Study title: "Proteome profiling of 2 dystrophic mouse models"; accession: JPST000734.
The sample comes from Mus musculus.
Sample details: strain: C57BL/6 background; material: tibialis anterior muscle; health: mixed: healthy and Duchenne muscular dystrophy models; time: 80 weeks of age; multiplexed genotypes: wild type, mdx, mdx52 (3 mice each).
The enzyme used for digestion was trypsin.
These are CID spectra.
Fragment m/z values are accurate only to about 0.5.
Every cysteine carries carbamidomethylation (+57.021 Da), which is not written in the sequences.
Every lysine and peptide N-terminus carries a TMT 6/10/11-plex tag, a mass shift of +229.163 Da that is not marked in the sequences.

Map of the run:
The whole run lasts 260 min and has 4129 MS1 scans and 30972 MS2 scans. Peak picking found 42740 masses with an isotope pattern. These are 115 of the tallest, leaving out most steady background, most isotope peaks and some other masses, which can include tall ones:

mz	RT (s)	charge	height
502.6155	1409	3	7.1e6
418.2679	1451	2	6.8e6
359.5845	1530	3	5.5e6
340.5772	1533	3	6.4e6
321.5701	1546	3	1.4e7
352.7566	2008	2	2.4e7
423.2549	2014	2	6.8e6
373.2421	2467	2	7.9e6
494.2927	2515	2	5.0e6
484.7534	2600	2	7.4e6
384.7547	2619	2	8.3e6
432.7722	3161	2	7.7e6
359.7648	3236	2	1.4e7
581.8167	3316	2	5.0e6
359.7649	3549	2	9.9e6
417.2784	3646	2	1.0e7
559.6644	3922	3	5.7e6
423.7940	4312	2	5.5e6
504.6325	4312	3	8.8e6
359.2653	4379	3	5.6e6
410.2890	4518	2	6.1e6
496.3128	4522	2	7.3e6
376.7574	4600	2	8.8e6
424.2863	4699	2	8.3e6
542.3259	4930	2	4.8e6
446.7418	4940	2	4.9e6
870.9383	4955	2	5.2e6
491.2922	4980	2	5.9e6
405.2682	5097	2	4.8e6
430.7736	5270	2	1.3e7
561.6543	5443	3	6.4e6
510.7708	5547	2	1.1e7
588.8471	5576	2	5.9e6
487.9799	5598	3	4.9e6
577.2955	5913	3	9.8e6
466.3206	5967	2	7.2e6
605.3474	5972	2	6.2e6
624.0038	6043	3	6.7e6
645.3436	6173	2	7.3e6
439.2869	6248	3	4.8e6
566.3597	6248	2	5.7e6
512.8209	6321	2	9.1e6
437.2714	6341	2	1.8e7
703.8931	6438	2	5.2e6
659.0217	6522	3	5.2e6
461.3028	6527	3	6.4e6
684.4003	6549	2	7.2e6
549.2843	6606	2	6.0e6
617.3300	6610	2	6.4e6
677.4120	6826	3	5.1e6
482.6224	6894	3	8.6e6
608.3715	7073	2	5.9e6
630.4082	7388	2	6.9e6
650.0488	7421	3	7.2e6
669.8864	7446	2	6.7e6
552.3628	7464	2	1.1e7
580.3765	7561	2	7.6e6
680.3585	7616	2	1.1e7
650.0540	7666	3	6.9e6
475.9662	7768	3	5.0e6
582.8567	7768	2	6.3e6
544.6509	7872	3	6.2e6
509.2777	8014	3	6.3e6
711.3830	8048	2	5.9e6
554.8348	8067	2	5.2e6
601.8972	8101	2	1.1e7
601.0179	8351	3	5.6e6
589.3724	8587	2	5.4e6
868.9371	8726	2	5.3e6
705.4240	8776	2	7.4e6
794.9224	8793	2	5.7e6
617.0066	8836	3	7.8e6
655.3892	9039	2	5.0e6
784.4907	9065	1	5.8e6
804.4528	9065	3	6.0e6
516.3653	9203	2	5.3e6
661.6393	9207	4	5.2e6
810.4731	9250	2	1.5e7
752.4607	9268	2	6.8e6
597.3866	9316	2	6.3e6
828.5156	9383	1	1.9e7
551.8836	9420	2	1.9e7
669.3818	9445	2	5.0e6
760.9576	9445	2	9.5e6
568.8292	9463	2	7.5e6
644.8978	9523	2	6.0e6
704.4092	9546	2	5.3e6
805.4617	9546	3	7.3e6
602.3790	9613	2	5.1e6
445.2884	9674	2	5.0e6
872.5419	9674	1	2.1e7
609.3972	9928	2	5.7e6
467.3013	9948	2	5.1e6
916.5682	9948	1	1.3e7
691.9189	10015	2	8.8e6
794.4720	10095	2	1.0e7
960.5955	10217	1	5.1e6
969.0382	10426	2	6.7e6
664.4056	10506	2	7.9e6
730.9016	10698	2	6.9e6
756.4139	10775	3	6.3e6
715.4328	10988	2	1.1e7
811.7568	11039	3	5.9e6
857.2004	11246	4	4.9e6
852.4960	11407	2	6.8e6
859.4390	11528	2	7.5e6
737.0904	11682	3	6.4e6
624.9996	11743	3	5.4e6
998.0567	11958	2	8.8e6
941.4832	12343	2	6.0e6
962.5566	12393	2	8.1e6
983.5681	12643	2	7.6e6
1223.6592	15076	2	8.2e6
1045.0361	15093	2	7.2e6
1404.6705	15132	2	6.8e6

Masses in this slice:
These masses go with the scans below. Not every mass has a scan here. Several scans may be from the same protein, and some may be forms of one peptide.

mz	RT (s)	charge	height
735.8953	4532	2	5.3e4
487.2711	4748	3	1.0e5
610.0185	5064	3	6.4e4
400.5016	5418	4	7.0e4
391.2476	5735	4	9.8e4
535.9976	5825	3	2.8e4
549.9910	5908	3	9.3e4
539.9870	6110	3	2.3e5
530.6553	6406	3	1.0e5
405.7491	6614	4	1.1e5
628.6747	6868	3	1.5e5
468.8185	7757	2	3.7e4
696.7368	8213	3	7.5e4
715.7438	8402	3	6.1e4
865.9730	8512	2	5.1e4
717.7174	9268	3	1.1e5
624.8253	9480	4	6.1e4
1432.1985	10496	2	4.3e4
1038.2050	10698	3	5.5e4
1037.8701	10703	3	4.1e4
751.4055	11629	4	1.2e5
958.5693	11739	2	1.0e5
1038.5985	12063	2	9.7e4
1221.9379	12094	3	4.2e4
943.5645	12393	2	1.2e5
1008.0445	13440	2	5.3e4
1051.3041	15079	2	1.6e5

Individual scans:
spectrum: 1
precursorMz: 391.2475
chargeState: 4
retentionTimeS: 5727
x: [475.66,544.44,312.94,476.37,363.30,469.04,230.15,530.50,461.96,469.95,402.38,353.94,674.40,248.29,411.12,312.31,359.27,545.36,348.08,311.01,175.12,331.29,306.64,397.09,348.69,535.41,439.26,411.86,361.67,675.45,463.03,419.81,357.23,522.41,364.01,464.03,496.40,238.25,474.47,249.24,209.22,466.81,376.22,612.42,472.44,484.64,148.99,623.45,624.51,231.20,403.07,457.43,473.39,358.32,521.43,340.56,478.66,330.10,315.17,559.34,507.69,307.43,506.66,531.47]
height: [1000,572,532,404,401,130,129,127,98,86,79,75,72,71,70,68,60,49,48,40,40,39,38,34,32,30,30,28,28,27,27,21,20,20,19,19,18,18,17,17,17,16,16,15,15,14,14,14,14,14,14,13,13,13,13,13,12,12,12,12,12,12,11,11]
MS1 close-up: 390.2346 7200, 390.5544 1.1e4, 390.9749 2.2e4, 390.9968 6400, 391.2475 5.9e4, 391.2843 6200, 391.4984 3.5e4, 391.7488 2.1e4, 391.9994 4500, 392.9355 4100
Peptide: YKAEHVK
P(correct): 0.85
Competing matches: other [0.15]
Annotated peaks:
ion	m/z
b4²⁺	475.66
b5²⁺	544.44
b5³⁺	363.30
y1-NH3	359.27

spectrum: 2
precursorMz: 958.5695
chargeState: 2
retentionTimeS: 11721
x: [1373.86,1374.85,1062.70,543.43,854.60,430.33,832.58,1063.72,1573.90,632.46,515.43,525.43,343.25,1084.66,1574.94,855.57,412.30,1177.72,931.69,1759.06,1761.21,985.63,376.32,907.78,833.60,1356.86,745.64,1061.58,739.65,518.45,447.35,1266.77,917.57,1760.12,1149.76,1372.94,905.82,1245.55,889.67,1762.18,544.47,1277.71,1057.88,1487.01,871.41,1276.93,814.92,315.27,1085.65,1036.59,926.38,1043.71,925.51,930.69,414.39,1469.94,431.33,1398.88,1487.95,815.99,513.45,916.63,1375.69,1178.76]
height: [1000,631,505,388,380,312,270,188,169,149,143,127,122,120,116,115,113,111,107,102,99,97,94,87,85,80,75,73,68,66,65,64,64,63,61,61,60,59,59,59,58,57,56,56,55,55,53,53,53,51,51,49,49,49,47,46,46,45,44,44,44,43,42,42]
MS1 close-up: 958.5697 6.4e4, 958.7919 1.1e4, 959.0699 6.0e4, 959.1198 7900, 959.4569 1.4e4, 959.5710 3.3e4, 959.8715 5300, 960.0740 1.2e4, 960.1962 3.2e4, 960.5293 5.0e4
Peptide: ISIPVDMVSINAAK
P(correct): 0.99
Annotated peaks:
ion	m/z
y1	376.32
y2	447.35
y3	518.45
y4	632.46
y5	745.64
y6	832.58
y7	931.69
y8	1062.70
y9	1177.72
y11	1373.86
y12	1487.01
y13	1573.90
b1	343.25
b2	430.33
b3	543.43
b5	739.65
b6	854.60
b7	985.63
b8	1084.66
b11	1398.88
y11-NH3	1356.86
b2-H2O	412.30
b3-H2O	525.43
b10-H2O	1266.77
a1	315.27
a3	515.43
b2 13C	431.33
b3 13C	544.47
y6 13C	833.60
b6 13C	855.57
y8 13C	1063.72
b8 13C	1085.65
y9 13C	1178.76
y11 13C	1374.85
y12 13C	1487.95
y13 13C	1574.94

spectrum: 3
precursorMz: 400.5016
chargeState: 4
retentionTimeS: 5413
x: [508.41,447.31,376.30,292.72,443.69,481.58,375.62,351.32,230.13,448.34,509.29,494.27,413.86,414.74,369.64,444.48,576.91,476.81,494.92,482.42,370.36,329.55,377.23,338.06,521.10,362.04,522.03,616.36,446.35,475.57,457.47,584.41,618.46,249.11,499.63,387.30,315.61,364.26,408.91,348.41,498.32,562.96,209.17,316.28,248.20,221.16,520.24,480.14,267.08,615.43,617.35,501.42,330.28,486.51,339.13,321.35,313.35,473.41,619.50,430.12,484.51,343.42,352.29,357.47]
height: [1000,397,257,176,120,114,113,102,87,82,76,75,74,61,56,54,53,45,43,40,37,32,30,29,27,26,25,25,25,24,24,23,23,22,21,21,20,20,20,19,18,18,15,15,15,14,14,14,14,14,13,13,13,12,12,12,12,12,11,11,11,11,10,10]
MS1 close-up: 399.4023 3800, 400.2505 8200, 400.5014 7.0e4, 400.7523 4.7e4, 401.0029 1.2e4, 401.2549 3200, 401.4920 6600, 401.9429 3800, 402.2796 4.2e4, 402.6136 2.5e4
Peptide: AKDIEHAK
P(correct): 0.99
Annotated peaks:
ion	m/z
y1	376.30
y2	447.31
y3	584.41
y3²⁺	292.72
y5²⁺	413.86
b4²⁺	443.69
b5²⁺	508.41
y1 13C	377.23
y2 13C	448.34

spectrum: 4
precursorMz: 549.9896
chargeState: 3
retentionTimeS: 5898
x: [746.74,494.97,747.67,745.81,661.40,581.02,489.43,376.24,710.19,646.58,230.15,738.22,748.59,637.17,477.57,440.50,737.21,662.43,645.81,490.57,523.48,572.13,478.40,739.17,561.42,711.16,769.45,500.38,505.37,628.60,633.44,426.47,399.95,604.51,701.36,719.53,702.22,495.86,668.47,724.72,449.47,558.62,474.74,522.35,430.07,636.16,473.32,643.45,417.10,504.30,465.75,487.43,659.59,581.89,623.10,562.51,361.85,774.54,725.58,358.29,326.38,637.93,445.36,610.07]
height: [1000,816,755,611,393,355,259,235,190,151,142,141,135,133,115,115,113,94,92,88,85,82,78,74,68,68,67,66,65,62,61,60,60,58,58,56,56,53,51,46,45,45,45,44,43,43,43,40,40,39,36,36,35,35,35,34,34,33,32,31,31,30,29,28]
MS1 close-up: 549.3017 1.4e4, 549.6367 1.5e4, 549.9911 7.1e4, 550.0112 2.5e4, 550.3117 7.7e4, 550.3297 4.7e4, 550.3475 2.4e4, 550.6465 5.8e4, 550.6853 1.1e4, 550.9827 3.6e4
Peptide: YKETYEK
P(correct): 0.90
Annotated peaks:
ion	m/z
y1	376.24
y2	505.37
y3	668.47
y4	769.45
b3²⁺	440.50
b5²⁺	572.13
b6²⁺	637.17

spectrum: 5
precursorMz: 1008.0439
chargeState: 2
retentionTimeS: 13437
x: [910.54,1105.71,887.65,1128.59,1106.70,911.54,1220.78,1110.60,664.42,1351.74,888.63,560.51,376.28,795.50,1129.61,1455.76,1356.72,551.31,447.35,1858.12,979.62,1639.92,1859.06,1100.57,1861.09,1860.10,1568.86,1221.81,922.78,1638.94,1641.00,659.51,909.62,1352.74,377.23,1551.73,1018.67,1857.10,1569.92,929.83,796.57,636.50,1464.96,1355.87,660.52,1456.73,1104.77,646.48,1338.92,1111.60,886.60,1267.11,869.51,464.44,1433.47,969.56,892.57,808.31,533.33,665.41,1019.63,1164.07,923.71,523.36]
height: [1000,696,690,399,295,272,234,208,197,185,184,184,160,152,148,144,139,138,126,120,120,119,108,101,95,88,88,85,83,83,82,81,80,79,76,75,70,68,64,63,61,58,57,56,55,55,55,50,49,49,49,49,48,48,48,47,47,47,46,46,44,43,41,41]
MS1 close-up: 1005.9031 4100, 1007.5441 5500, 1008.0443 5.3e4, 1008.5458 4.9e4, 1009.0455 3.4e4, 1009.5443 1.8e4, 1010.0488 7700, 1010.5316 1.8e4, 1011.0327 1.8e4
Peptide: FSSLMDSMPMVLAK
P(correct): 0.99
Annotated peaks:
ion	m/z
y1	376.28
y2	447.35
y3	560.51
y4	659.51
y6	887.65
y7	1018.67
y8	1105.71
y9	1220.78
y10	1351.74
y11	1464.96
y13	1638.94
b2	464.44
b3	551.31
b4	664.42
b5	795.50
b6	910.54
b8	1128.59
b10	1356.72
b11	1455.76
b12	1568.86
b13	1639.92
b3-H2O	533.33
b4-H2O	646.48
b6-H2O	892.57
b7-H2O	979.62
b8-H2O	1110.60
a3	523.36
a4	636.50
a7	969.56
a8	1100.57
b4 13C	665.41
b5 13C	796.57
y6 13C	888.63
b6 13C	911.54
y7 13C	1019.63
y8 13C	1106.70
b8 13C	1129.61
y9 13C	1221.81
y10 13C	1352.74
b11 13C	1456.73
b12 13C	1569.92
b13 13C	1641.00

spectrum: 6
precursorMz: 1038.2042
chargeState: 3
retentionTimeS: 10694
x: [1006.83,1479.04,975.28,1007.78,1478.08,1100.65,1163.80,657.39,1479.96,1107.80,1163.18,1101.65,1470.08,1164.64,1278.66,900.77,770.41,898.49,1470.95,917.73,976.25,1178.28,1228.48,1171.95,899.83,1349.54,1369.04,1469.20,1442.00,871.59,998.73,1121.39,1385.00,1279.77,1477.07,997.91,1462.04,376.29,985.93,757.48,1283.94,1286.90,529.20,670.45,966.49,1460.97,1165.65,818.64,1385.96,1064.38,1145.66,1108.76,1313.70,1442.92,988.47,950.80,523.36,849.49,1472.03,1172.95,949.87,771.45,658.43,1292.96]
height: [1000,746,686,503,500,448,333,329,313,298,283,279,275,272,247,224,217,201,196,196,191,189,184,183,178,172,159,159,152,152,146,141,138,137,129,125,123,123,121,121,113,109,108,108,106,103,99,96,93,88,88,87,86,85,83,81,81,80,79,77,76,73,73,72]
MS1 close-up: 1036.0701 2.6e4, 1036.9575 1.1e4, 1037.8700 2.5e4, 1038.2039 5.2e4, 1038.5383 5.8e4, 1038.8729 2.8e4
Peptide: NANQIQSDN(deam)VYKDEYNSFFK
P(correct): 0.50
Competing matches: NANQIQSDNVYKDEYNSFFK picked at isotope +1 [0.20]; NANQIQSDNVYKDEYN(deam)SFFK [0.05]; other [0.25]
Annotated peaks, assuming the first:
ion	m/z
y1	376.29
y2	523.36
y3	670.45
y4	757.48
y5	871.59
y7	1163.80
y8	1278.66
y9²⁺	818.64
y11²⁺	949.87
y12²⁺	1006.83
y17²⁺	1292.96
b3	529.20
b4	657.39
b5	770.41
b6	898.49
b8	1100.65
b13²⁺	975.28
y7-H2O	1145.66
b13-H2O²⁺	966.49
b18-H2O²⁺	1286.90
b4 13C	658.43
b5 13C	771.45
b8 13C	1101.65
y7 13C	1164.64
y8 13C	1279.77

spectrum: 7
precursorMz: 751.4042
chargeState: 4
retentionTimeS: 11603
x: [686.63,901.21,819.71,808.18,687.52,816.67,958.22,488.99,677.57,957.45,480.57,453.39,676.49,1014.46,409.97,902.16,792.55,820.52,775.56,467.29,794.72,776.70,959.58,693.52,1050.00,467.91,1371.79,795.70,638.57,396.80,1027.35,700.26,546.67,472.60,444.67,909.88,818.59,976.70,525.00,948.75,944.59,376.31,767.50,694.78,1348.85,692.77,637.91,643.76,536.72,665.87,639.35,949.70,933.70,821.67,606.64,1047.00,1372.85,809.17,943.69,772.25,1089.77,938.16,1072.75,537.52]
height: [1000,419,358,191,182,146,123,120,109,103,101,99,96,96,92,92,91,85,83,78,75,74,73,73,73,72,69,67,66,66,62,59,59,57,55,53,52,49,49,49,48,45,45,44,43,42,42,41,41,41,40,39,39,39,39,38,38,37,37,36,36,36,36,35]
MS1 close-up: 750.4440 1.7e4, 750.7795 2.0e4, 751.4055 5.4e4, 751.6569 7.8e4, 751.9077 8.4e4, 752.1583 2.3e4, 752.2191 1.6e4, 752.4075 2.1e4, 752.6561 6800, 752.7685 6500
Peptide: unassigned

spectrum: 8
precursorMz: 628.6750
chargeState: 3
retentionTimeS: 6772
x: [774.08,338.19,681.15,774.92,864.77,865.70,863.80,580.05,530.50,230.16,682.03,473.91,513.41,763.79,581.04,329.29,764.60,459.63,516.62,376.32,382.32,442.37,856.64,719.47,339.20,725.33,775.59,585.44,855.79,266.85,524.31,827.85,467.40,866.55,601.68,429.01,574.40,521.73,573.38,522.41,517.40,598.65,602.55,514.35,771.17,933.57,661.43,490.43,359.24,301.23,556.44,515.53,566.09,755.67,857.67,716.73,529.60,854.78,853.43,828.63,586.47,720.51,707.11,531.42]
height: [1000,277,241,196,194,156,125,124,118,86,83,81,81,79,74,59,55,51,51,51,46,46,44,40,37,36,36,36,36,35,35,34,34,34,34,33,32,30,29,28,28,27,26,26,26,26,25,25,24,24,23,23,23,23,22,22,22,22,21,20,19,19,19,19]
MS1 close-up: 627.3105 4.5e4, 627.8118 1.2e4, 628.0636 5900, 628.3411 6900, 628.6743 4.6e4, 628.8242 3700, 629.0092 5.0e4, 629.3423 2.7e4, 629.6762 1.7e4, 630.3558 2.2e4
Peptide: KCQALVSDADYR
P(correct): 0.90
Annotated peaks:
ion	m/z
y2	338.19
y4	524.31
b4²⁺	473.91
b5²⁺	530.50
b6²⁺	580.05
b8²⁺	681.15
b10²⁺	774.08
a2	719.47

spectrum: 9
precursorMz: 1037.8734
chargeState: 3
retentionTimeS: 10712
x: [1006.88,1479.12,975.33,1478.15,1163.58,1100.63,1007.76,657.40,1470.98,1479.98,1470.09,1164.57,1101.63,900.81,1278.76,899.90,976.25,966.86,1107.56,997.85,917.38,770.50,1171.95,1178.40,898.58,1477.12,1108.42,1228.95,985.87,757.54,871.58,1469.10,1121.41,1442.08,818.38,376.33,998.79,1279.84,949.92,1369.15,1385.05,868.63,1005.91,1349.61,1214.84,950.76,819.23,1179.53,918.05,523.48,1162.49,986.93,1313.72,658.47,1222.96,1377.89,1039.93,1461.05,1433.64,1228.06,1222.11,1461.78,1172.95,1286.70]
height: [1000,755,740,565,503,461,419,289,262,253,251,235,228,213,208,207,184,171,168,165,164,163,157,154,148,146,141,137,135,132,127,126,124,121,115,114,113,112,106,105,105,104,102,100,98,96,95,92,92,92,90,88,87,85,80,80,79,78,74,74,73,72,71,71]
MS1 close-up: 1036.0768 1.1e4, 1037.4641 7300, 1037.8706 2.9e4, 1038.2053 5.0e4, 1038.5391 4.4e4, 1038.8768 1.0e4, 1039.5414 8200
Peptide: NANQIQSDNVYKDEYNSFFK
P(correct): 0.99
Annotated peaks:
ion	m/z
y1	376.33
y2	523.48
y4	757.54
y5	871.58
y7	1163.58
y8	1278.76
y11²⁺	949.92
y12²⁺	1006.88
y14²⁺	1107.56
y15²⁺	1171.95
y16²⁺	1228.06
y18²⁺	1349.61
y19²⁺	1385.05
b5	770.50
b6	898.58
b8	1100.63
b10	1313.72
b13²⁺	975.33
b14²⁺	1039.93
b15²⁺	1121.41
b16²⁺	1178.40
b4 or b10²⁺	657.40
y10²⁺ or y18³⁺	899.90
b8 13C	1101.63
y7 13C	1164.57
y8 13C	1279.84

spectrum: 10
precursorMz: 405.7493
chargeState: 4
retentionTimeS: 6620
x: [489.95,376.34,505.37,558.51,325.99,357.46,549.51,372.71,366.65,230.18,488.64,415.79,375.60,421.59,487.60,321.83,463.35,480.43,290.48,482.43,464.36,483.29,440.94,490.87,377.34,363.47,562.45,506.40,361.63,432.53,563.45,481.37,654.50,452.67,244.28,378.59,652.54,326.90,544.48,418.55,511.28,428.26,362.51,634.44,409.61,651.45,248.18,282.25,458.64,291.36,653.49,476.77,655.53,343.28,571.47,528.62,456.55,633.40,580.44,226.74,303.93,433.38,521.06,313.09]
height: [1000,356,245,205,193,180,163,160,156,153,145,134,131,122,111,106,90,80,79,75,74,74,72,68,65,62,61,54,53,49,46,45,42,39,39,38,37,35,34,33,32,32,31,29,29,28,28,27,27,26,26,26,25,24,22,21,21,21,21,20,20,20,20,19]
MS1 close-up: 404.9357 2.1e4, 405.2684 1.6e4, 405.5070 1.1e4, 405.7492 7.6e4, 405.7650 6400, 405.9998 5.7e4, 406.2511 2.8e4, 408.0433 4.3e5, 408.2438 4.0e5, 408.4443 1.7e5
Peptide: YKLDHEK
P(correct): 0.95
Annotated peaks:
ion	m/z
y1	376.34
y2	505.37
y3²⁺	321.83
b4²⁺	489.95
b5²⁺	558.51
b5³⁺	372.71
b6³⁺	415.79
b5-H2O²⁺	549.51
y1 13C	377.34
y2 13C	506.40

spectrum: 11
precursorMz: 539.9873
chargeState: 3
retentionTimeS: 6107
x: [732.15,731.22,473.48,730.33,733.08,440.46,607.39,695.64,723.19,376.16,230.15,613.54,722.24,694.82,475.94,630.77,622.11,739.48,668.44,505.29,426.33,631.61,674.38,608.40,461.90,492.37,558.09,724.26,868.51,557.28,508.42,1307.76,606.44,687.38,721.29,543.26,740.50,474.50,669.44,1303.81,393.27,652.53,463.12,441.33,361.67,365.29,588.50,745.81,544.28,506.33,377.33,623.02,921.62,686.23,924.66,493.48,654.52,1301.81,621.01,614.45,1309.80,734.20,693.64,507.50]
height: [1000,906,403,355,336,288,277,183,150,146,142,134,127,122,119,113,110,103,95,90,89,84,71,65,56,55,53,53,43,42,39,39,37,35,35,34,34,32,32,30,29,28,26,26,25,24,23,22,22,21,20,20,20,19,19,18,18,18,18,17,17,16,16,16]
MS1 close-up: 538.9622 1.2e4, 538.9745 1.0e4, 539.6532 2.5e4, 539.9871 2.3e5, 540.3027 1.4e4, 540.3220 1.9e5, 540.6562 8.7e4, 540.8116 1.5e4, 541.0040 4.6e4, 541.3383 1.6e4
Peptide: YKEAYEK
P(correct): 0.99
Annotated peaks:
ion	m/z
y1	376.16
y2	505.29
y3	668.44
y4	739.48
y5	868.51
y6²⁺	613.54
b1	393.27
b3²⁺	440.46
b4²⁺	475.94
b5²⁺	557.28
b6²⁺	622.11
a1	365.29
y1 13C	377.33
y2 13C	506.33
y3 13C	669.44
y4 13C	740.50

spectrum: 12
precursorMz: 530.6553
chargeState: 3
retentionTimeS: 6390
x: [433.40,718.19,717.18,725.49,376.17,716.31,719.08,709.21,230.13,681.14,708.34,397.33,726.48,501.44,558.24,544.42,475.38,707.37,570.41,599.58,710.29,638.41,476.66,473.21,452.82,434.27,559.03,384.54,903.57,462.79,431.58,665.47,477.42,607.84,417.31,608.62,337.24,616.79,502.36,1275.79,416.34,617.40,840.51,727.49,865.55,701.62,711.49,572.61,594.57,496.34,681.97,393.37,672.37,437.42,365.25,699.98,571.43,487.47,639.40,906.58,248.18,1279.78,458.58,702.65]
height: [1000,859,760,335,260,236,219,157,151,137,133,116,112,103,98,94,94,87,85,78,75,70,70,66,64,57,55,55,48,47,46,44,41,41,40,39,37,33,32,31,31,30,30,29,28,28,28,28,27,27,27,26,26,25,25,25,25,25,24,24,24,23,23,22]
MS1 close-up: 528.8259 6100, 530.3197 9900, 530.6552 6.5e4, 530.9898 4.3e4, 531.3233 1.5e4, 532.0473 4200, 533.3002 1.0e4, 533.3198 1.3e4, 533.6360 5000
Peptide: YKDSYVK
P(correct): 0.99
Annotated peaks:
ion	m/z
y1	376.17
y2	475.38
y3	638.41
y4	725.49
y5	840.51
b1	393.37
b3	865.55
b3²⁺	433.40
b5²⁺	558.24
b6²⁺	607.84
y4-H2O	707.37
y4-NH3	708.34
a1	365.25
y3 13C	639.40
y4 13C	726.48

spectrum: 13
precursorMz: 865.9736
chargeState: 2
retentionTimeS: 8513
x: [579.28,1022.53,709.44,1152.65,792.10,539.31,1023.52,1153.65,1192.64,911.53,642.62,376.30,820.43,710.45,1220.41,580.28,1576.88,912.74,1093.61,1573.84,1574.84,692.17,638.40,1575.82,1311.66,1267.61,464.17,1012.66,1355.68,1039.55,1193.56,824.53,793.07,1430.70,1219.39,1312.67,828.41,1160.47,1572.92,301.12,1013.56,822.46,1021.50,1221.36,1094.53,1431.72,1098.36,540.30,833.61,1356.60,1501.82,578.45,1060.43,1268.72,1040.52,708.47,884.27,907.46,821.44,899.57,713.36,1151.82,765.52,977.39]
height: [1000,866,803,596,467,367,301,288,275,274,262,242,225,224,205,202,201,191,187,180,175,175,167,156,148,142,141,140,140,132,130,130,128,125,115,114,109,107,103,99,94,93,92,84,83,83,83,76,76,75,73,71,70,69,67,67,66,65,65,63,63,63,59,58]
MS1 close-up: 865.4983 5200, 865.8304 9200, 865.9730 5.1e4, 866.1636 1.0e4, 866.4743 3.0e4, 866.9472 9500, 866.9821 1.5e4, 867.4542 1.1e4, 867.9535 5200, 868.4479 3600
Peptide: AYDLQSDAVYK
P(correct): 0.99
Annotated peaks:
ion	m/z
y1	376.30
y2	539.31
y3	638.40
y4	709.44
y5	824.53
y6	911.53
y7	1039.55
y8	1152.65
y9	1267.61
y10	1430.70
b1	301.12
b2	464.17
b3	579.28
b5	820.43
b6	907.46
b7	1022.53
b8	1093.61
b9	1192.64
b10	1355.68
y7-H2O	1021.50
y2 13C	540.30
b3 13C	580.28
y4 13C	710.45
b5 13C	821.44
b7 13C	1023.52
y7 13C	1040.52
b8 13C	1094.53
y8 13C	1153.65
b9 13C	1193.56
y9 13C	1268.72
b10 13C	1356.60
y10 13C	1431.72

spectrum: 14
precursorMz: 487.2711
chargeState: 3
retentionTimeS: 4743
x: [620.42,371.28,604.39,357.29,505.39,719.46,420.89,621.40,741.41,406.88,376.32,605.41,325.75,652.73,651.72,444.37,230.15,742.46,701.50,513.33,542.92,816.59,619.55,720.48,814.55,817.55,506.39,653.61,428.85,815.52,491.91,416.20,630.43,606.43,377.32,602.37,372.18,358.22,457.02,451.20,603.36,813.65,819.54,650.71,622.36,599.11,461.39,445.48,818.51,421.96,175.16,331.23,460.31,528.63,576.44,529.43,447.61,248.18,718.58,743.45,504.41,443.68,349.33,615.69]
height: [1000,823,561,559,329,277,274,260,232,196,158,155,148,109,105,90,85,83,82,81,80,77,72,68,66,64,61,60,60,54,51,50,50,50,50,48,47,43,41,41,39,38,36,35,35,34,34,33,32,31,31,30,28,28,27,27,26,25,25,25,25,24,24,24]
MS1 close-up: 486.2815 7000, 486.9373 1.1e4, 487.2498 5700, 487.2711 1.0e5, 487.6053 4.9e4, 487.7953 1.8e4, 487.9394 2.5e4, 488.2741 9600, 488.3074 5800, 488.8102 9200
Peptide: TICHVDEK
P(correct): 0.99
Annotated peaks:
ion	m/z
y1	376.32
y2	505.39
y3	620.42
y4	719.46
y5²⁺	428.85
b1	331.23
b2	444.37
b3	604.39
b4	741.41
b4²⁺	371.28
b5²⁺	420.89
b7²⁺	542.92
y3-H2O	602.37
y4-H2O	701.50
a3	576.44
y1 13C	377.32
b2 13C	445.48
y2 13C	506.39
b3 13C	605.41
y3 13C	621.40
y4 13C	720.48
b4 13C	742.46

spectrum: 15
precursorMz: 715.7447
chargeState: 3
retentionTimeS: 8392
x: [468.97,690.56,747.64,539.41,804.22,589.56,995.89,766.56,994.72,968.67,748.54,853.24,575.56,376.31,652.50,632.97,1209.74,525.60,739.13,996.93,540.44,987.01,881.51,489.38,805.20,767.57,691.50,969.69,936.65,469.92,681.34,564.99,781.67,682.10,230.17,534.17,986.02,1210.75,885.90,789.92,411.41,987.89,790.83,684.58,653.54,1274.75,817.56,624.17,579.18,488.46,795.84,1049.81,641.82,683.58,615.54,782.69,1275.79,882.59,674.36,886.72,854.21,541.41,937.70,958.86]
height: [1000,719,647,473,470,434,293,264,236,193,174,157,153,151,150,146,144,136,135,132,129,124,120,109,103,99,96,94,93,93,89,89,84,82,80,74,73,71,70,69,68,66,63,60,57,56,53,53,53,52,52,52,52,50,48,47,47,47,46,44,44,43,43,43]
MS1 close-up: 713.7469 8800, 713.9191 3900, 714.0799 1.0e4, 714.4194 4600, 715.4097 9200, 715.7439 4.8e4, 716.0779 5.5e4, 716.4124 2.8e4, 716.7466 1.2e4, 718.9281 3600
Peptide: KAYDLQSDNLYK
P(correct): 0.99
Annotated peaks:
ion	m/z
y1	376.31
y2	539.41
y3	652.50
y4	766.56
y5	881.51
y6	968.67
y8	1209.74
b3²⁺	411.41
b4	936.65
b4²⁺	468.97
b5	1049.81
b5²⁺	525.60
b6²⁺	589.56
b7²⁺	632.97
b8²⁺	690.56
b9²⁺	747.64
b10²⁺	804.22
y2 13C	540.44
y3 13C	653.54
y4 13C	767.57
y5 13C	882.59
b4 13C	937.70
y6 13C	969.69
y8 13C	1210.75

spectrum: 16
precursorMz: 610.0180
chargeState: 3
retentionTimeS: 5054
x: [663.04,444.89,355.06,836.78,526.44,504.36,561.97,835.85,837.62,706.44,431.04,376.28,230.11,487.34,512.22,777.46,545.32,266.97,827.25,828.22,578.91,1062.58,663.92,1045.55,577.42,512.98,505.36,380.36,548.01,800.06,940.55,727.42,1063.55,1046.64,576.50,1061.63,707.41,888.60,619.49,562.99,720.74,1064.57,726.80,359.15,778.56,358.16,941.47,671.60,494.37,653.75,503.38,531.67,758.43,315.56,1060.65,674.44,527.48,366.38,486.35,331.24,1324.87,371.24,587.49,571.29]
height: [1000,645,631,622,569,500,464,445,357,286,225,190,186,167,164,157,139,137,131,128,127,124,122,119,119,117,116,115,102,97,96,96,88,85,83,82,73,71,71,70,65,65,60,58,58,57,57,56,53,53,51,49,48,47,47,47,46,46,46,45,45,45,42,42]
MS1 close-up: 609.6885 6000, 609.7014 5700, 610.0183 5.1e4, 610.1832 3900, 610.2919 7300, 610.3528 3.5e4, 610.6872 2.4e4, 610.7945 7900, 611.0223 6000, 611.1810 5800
Peptide: KATEYASDQK
P(correct): 0.99
Annotated peaks:
ion	m/z
y1	376.28
y2	504.36
y3	619.49
y4	706.44
y5	777.46
y6	940.55
b1	587.49
b4	888.60
b4²⁺	444.89
b5²⁺	526.44
b6²⁺	561.97
b8	1324.87
b8²⁺	663.04
b9²⁺	726.80
y2-H2O	486.35
y2-NH3	487.34
b3²⁺ or y5-H2O²⁺	380.36
y2 13C	505.36
y4 13C	707.41
y5 13C	778.56
y6 13C	941.47

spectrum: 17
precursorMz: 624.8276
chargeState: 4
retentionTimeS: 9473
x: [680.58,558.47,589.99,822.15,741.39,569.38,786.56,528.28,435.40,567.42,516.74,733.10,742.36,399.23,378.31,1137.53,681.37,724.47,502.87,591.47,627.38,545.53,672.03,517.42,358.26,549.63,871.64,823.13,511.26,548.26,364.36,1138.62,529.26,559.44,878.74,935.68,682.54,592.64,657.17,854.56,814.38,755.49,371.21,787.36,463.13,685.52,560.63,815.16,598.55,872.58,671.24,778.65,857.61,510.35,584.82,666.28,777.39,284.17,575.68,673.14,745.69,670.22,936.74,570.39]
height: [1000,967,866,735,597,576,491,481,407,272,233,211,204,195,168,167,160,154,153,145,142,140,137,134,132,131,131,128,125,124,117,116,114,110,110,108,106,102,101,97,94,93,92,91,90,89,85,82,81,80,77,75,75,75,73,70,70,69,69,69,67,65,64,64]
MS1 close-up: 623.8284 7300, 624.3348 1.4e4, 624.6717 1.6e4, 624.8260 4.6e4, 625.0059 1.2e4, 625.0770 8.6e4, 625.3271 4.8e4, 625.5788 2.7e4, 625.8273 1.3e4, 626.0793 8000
Peptide: QPYHNYTLLPDALNVEHSR
P(correct): 0.99
Annotated peaks:
ion	m/z
y3	399.23
y4	528.28
y5	627.38
y6	741.39
y6²⁺	371.21
y7	854.56
y10	1137.53
y10²⁺	569.38
y13²⁺	733.10
y14²⁺	814.38
y15²⁺	871.64
b1	358.26
b4	755.49
b4²⁺	378.31
b5²⁺	435.40
b6²⁺	516.74
b7²⁺	567.42
b9²⁺	680.58
b11²⁺	786.56
b12²⁺	822.15
b13²⁺	878.74
b14²⁺	935.68
y4-H2O	510.35
y4-NH3	511.26
b11-H2O²⁺	777.39
y4 13C	529.26
y6 13C	742.36
y10 13C	1138.62

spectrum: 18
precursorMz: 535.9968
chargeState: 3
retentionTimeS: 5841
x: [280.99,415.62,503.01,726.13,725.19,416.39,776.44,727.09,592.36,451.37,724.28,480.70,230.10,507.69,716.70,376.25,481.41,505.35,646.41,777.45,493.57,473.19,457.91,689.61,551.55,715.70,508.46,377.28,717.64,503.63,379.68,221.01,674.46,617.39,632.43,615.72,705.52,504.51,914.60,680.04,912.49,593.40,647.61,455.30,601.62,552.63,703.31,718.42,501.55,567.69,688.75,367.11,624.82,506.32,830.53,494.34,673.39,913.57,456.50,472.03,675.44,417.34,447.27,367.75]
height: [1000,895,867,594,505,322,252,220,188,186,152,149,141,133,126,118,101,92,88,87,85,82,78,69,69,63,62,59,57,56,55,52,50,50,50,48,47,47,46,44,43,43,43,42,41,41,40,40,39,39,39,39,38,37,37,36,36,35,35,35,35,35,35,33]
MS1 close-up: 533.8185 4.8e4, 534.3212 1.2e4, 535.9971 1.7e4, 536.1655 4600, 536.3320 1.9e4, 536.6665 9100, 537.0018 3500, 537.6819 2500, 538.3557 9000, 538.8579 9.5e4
Peptide: KAGDALSEK
P(correct): 0.99
Annotated peaks:
ion	m/z
y1	376.25
y2	505.35
y3	592.36
y4	705.52
y5	776.44
b4	830.53
b4²⁺	415.62
b5²⁺	451.37
b6²⁺	507.69
y2 13C	506.32
y3 13C	593.40
y5 13C	777.45

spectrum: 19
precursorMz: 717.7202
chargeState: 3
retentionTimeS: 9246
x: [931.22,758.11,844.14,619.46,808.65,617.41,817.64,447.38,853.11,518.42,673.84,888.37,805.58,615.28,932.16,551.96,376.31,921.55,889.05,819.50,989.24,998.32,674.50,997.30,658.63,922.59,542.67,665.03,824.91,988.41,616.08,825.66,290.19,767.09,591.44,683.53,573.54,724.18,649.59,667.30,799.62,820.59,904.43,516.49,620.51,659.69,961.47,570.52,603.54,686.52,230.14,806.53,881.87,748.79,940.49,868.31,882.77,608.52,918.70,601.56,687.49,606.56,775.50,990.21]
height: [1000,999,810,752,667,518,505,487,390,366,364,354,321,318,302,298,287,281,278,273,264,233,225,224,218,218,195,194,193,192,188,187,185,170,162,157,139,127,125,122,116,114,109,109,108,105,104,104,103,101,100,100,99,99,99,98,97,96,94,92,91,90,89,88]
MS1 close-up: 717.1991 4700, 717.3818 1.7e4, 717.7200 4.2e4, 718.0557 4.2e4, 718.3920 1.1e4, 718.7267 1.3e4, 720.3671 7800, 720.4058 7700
Peptide: TSYHTPADMLSVTAAK
P(correct): 0.99
Annotated peaks:
ion	m/z
y1	376.31
y2	447.38
y3	518.42
y4	619.46
y6	805.58
y7	918.70
b5	819.50
b8²⁺	551.96
b9²⁺	617.41
b10²⁺	673.84
b12²⁺	767.09
b13²⁺	817.64
b14²⁺	853.11
b15²⁺	888.37
b9-H2O²⁺	608.52
b10-H2O²⁺	665.03
b12-H2O²⁺	758.11
b13-H2O²⁺	808.65
b14-H2O²⁺	844.14
y4 13C	620.51
y6 13C	806.53
b5 13C	820.59

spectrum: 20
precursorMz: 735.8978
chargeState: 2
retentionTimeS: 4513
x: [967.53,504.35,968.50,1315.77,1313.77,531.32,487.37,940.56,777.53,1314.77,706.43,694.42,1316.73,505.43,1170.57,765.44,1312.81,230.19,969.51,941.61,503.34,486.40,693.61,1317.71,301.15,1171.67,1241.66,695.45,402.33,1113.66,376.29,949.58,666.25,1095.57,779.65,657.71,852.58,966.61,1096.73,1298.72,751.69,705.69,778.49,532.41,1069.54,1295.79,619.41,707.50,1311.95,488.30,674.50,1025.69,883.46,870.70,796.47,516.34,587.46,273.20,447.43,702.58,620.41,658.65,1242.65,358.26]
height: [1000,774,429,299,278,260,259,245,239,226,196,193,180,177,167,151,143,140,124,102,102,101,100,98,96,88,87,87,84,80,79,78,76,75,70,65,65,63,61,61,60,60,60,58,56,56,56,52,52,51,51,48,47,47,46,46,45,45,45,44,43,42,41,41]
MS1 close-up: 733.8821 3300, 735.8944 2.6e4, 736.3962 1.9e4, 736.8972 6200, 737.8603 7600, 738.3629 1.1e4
Against scan 16, this peptide measures about 357.25 Da lighter. The peaks in common include scan 16's y1, y2, y3, y4, y5 and y6. Moved by the same mass: scan 16's b4 to 531.32 (b3 here), b8 to 967.53 (b7 here).
Peptide: ATEYASDQK
P(correct): 0.99
Annotated peaks:
ion	m/z
y1	376.29
y2	504.35
y3	619.41
y4	706.43
y5	777.53
y6	940.56
y7	1069.54
y8	1170.57
b1	301.15
b2	402.33
b3	531.32
b4	694.42
b5	765.44
b6	852.58
b7	967.53
b8	1095.57
y1-H2O	358.26
y2-H2O	486.40
y2-NH3	487.37
b7-H2O	949.58
a1	273.20
a3	503.34
y2-NH3 13C	488.30
y2 13C	505.43
b3 13C	532.41
b4 13C	695.45
y4 13C	707.50
y5 13C	778.49
y6 13C	941.61
b7 13C	968.50
b8 13C	1096.73
y8 13C	1171.67

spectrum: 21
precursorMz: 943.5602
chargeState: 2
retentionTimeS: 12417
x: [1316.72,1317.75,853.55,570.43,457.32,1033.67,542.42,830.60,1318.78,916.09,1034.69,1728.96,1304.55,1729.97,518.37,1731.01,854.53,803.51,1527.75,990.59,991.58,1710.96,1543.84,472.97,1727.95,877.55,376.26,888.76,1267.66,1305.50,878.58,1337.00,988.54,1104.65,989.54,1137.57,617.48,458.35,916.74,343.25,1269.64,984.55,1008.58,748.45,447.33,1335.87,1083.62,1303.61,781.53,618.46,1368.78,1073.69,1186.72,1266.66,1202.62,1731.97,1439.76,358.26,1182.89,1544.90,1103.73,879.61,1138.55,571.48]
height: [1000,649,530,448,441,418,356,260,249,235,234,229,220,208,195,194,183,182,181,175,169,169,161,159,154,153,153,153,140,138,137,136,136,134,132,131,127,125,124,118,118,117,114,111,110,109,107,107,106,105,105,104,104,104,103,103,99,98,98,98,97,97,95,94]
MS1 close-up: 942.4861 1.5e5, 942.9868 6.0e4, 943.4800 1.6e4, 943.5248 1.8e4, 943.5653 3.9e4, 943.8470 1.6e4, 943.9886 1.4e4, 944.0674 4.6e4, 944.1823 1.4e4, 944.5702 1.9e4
Peptide: INIPADMVSVVAAK
P(correct): 0.99
Annotated peaks:
ion	m/z
y1	376.26
y2	447.33
y3	518.37
y4	617.48
y6	803.51
y8	1033.67
y11	1316.72
y13	1543.84
b1	343.25
b2	457.32
b3	570.43
b6	853.55
b7	984.55
b8	1083.62
b10	1269.64
b11	1368.78
b12	1439.76
y1-H2O	358.26
a3	542.42
b2 13C	458.35
b3 13C	571.48
b6 13C	854.53
y8 13C	1034.69
y11 13C	1317.75
y13 13C	1544.90

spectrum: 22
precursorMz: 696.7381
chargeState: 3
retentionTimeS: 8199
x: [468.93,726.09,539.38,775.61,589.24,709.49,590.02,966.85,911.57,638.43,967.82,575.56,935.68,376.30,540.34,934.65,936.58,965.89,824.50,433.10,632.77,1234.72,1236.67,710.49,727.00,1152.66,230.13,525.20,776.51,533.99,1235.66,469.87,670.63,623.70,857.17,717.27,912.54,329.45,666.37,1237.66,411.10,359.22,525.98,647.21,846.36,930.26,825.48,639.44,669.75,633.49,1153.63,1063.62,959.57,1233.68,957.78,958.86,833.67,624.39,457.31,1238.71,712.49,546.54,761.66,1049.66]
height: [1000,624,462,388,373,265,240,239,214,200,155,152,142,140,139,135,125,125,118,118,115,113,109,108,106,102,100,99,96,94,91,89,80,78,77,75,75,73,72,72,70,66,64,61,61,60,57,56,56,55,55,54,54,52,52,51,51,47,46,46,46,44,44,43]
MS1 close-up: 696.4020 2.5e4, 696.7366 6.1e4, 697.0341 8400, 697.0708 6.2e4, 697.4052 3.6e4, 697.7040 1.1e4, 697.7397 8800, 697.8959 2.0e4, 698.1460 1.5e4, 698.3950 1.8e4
Compared with scan 13, the neutral mass is about 357.26 Da heavier. Shared peaks include scan 13's y1, y2, y3, y4, y5, y6 and y8.
Peptide: KAYDLQSDAVYK
P(correct): 0.99
Annotated peaks:
ion	m/z
y1	376.30
y2	539.38
y3	638.43
y4	709.49
y5	824.50
y6	911.57
y8	1152.66
b4²⁺	468.93
b5	1049.66
b5²⁺	525.20
b6²⁺	589.24
b7²⁺	632.77
b9²⁺	726.09
b10²⁺	775.61
b11²⁺	857.17
y1-NH3	359.22
y2 13C	540.34
y3 13C	639.44
y4 13C	710.49
y5 13C	825.48
y6 13C	912.54
y8 13C	1153.63

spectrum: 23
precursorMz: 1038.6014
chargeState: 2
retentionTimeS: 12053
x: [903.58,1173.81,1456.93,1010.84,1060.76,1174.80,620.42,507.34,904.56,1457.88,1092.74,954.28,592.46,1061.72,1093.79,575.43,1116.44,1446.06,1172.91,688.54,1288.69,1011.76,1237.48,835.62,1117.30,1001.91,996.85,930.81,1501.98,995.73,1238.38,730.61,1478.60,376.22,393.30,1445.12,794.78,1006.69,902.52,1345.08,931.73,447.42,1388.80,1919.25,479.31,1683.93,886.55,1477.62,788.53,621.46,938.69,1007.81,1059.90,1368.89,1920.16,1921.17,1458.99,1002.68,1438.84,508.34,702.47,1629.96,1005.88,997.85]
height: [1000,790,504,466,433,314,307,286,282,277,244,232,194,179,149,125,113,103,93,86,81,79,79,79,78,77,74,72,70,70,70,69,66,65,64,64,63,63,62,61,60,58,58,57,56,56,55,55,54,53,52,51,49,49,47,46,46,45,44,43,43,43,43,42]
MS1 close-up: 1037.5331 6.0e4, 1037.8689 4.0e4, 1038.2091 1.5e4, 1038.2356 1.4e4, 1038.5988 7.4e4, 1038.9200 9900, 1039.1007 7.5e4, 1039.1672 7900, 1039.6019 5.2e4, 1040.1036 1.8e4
Peptide: YNLPADLPQFIQAK
P(correct): 0.99
Annotated peaks:
ion	m/z
y1	376.22
y2	447.42
y3	575.43
y4	688.54
y5	835.62
y7	1060.76
y8	1173.81
y9	1288.69
y11	1456.93
b1	393.30
b2	507.34
b3	620.42
b5	788.53
b6	903.58
b10	1388.80
b11	1501.98
b12	1629.96
y11-H2O	1438.84
b6-NH3	886.55
b13-NH3	1683.93
a2	479.31
a3	592.46
b2 13C	508.34
b3 13C	621.46
b6 13C	904.56
y7 13C	1061.72
y8 13C	1174.80
y11 13C	1457.88

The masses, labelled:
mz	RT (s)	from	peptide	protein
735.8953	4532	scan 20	ATEYASDQK	Neb
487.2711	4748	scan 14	TICHVDEK	Neb
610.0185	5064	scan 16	KATEYASDQK	Neb
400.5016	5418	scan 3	AKDIEHAK	Neb
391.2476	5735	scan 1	YKAEHVK	Neb
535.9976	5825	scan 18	KAGDALSEK	Neb
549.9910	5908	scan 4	YKETYEK	Neb
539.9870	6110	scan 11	YKEAYEK	Neb
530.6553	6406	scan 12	YKDSYVK	Neb
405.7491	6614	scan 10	YKLDHEK	Neb
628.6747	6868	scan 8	KCQALVSDADYR	Neb
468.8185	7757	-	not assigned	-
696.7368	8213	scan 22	KAYDLQSDAVYK	Neb
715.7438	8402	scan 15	KAYDLQSDNLYK	Neb
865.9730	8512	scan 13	AYDLQSDAVYK	Neb
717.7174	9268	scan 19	TSYHTPADMLSVTAAK	Neb
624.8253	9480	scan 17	QPYHNYTLLPDALNVEHSR	Neb
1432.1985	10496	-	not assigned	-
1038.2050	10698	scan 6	NANQIQSDN(deam)VYKDEYNSFFK (uncertain)	Neb, if the peptide is right
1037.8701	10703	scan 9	NANQIQSDNVYKDEYNSFFK	Neb
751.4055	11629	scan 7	not assigned	-
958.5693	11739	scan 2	ISIPVDMVSINAAK	Neb
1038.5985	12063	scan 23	YNLPADLPQFIQAK	Neb
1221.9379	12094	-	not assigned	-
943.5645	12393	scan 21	INIPADMVSVVAAK	Neb
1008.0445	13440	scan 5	FSSLMDSMPMVLAK	Neb
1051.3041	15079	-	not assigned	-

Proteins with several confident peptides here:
- Scans 1, 2, 3, 4, 5, 8, 9, 10, 11, 12, 13, 14, 15, 16, 17, 18, 19, 20, 21, 22 and 23: 21 peptides of Nebulin (Neb, A0A571BF58). These scans cover residues 141-156, 664-670, 1023-1036, 1213-1221, 1327-1333, 1421-1440, 1646-1664, 2106-2121, 2189-2198, 2366-2377, 2694-2707, 3612-3623, 3855-3866, 4539-4552, 4732-4738, 4974-4980, 5023-5036 and 5219-5225 of its 7523 residues. Scan 6 may belong here too.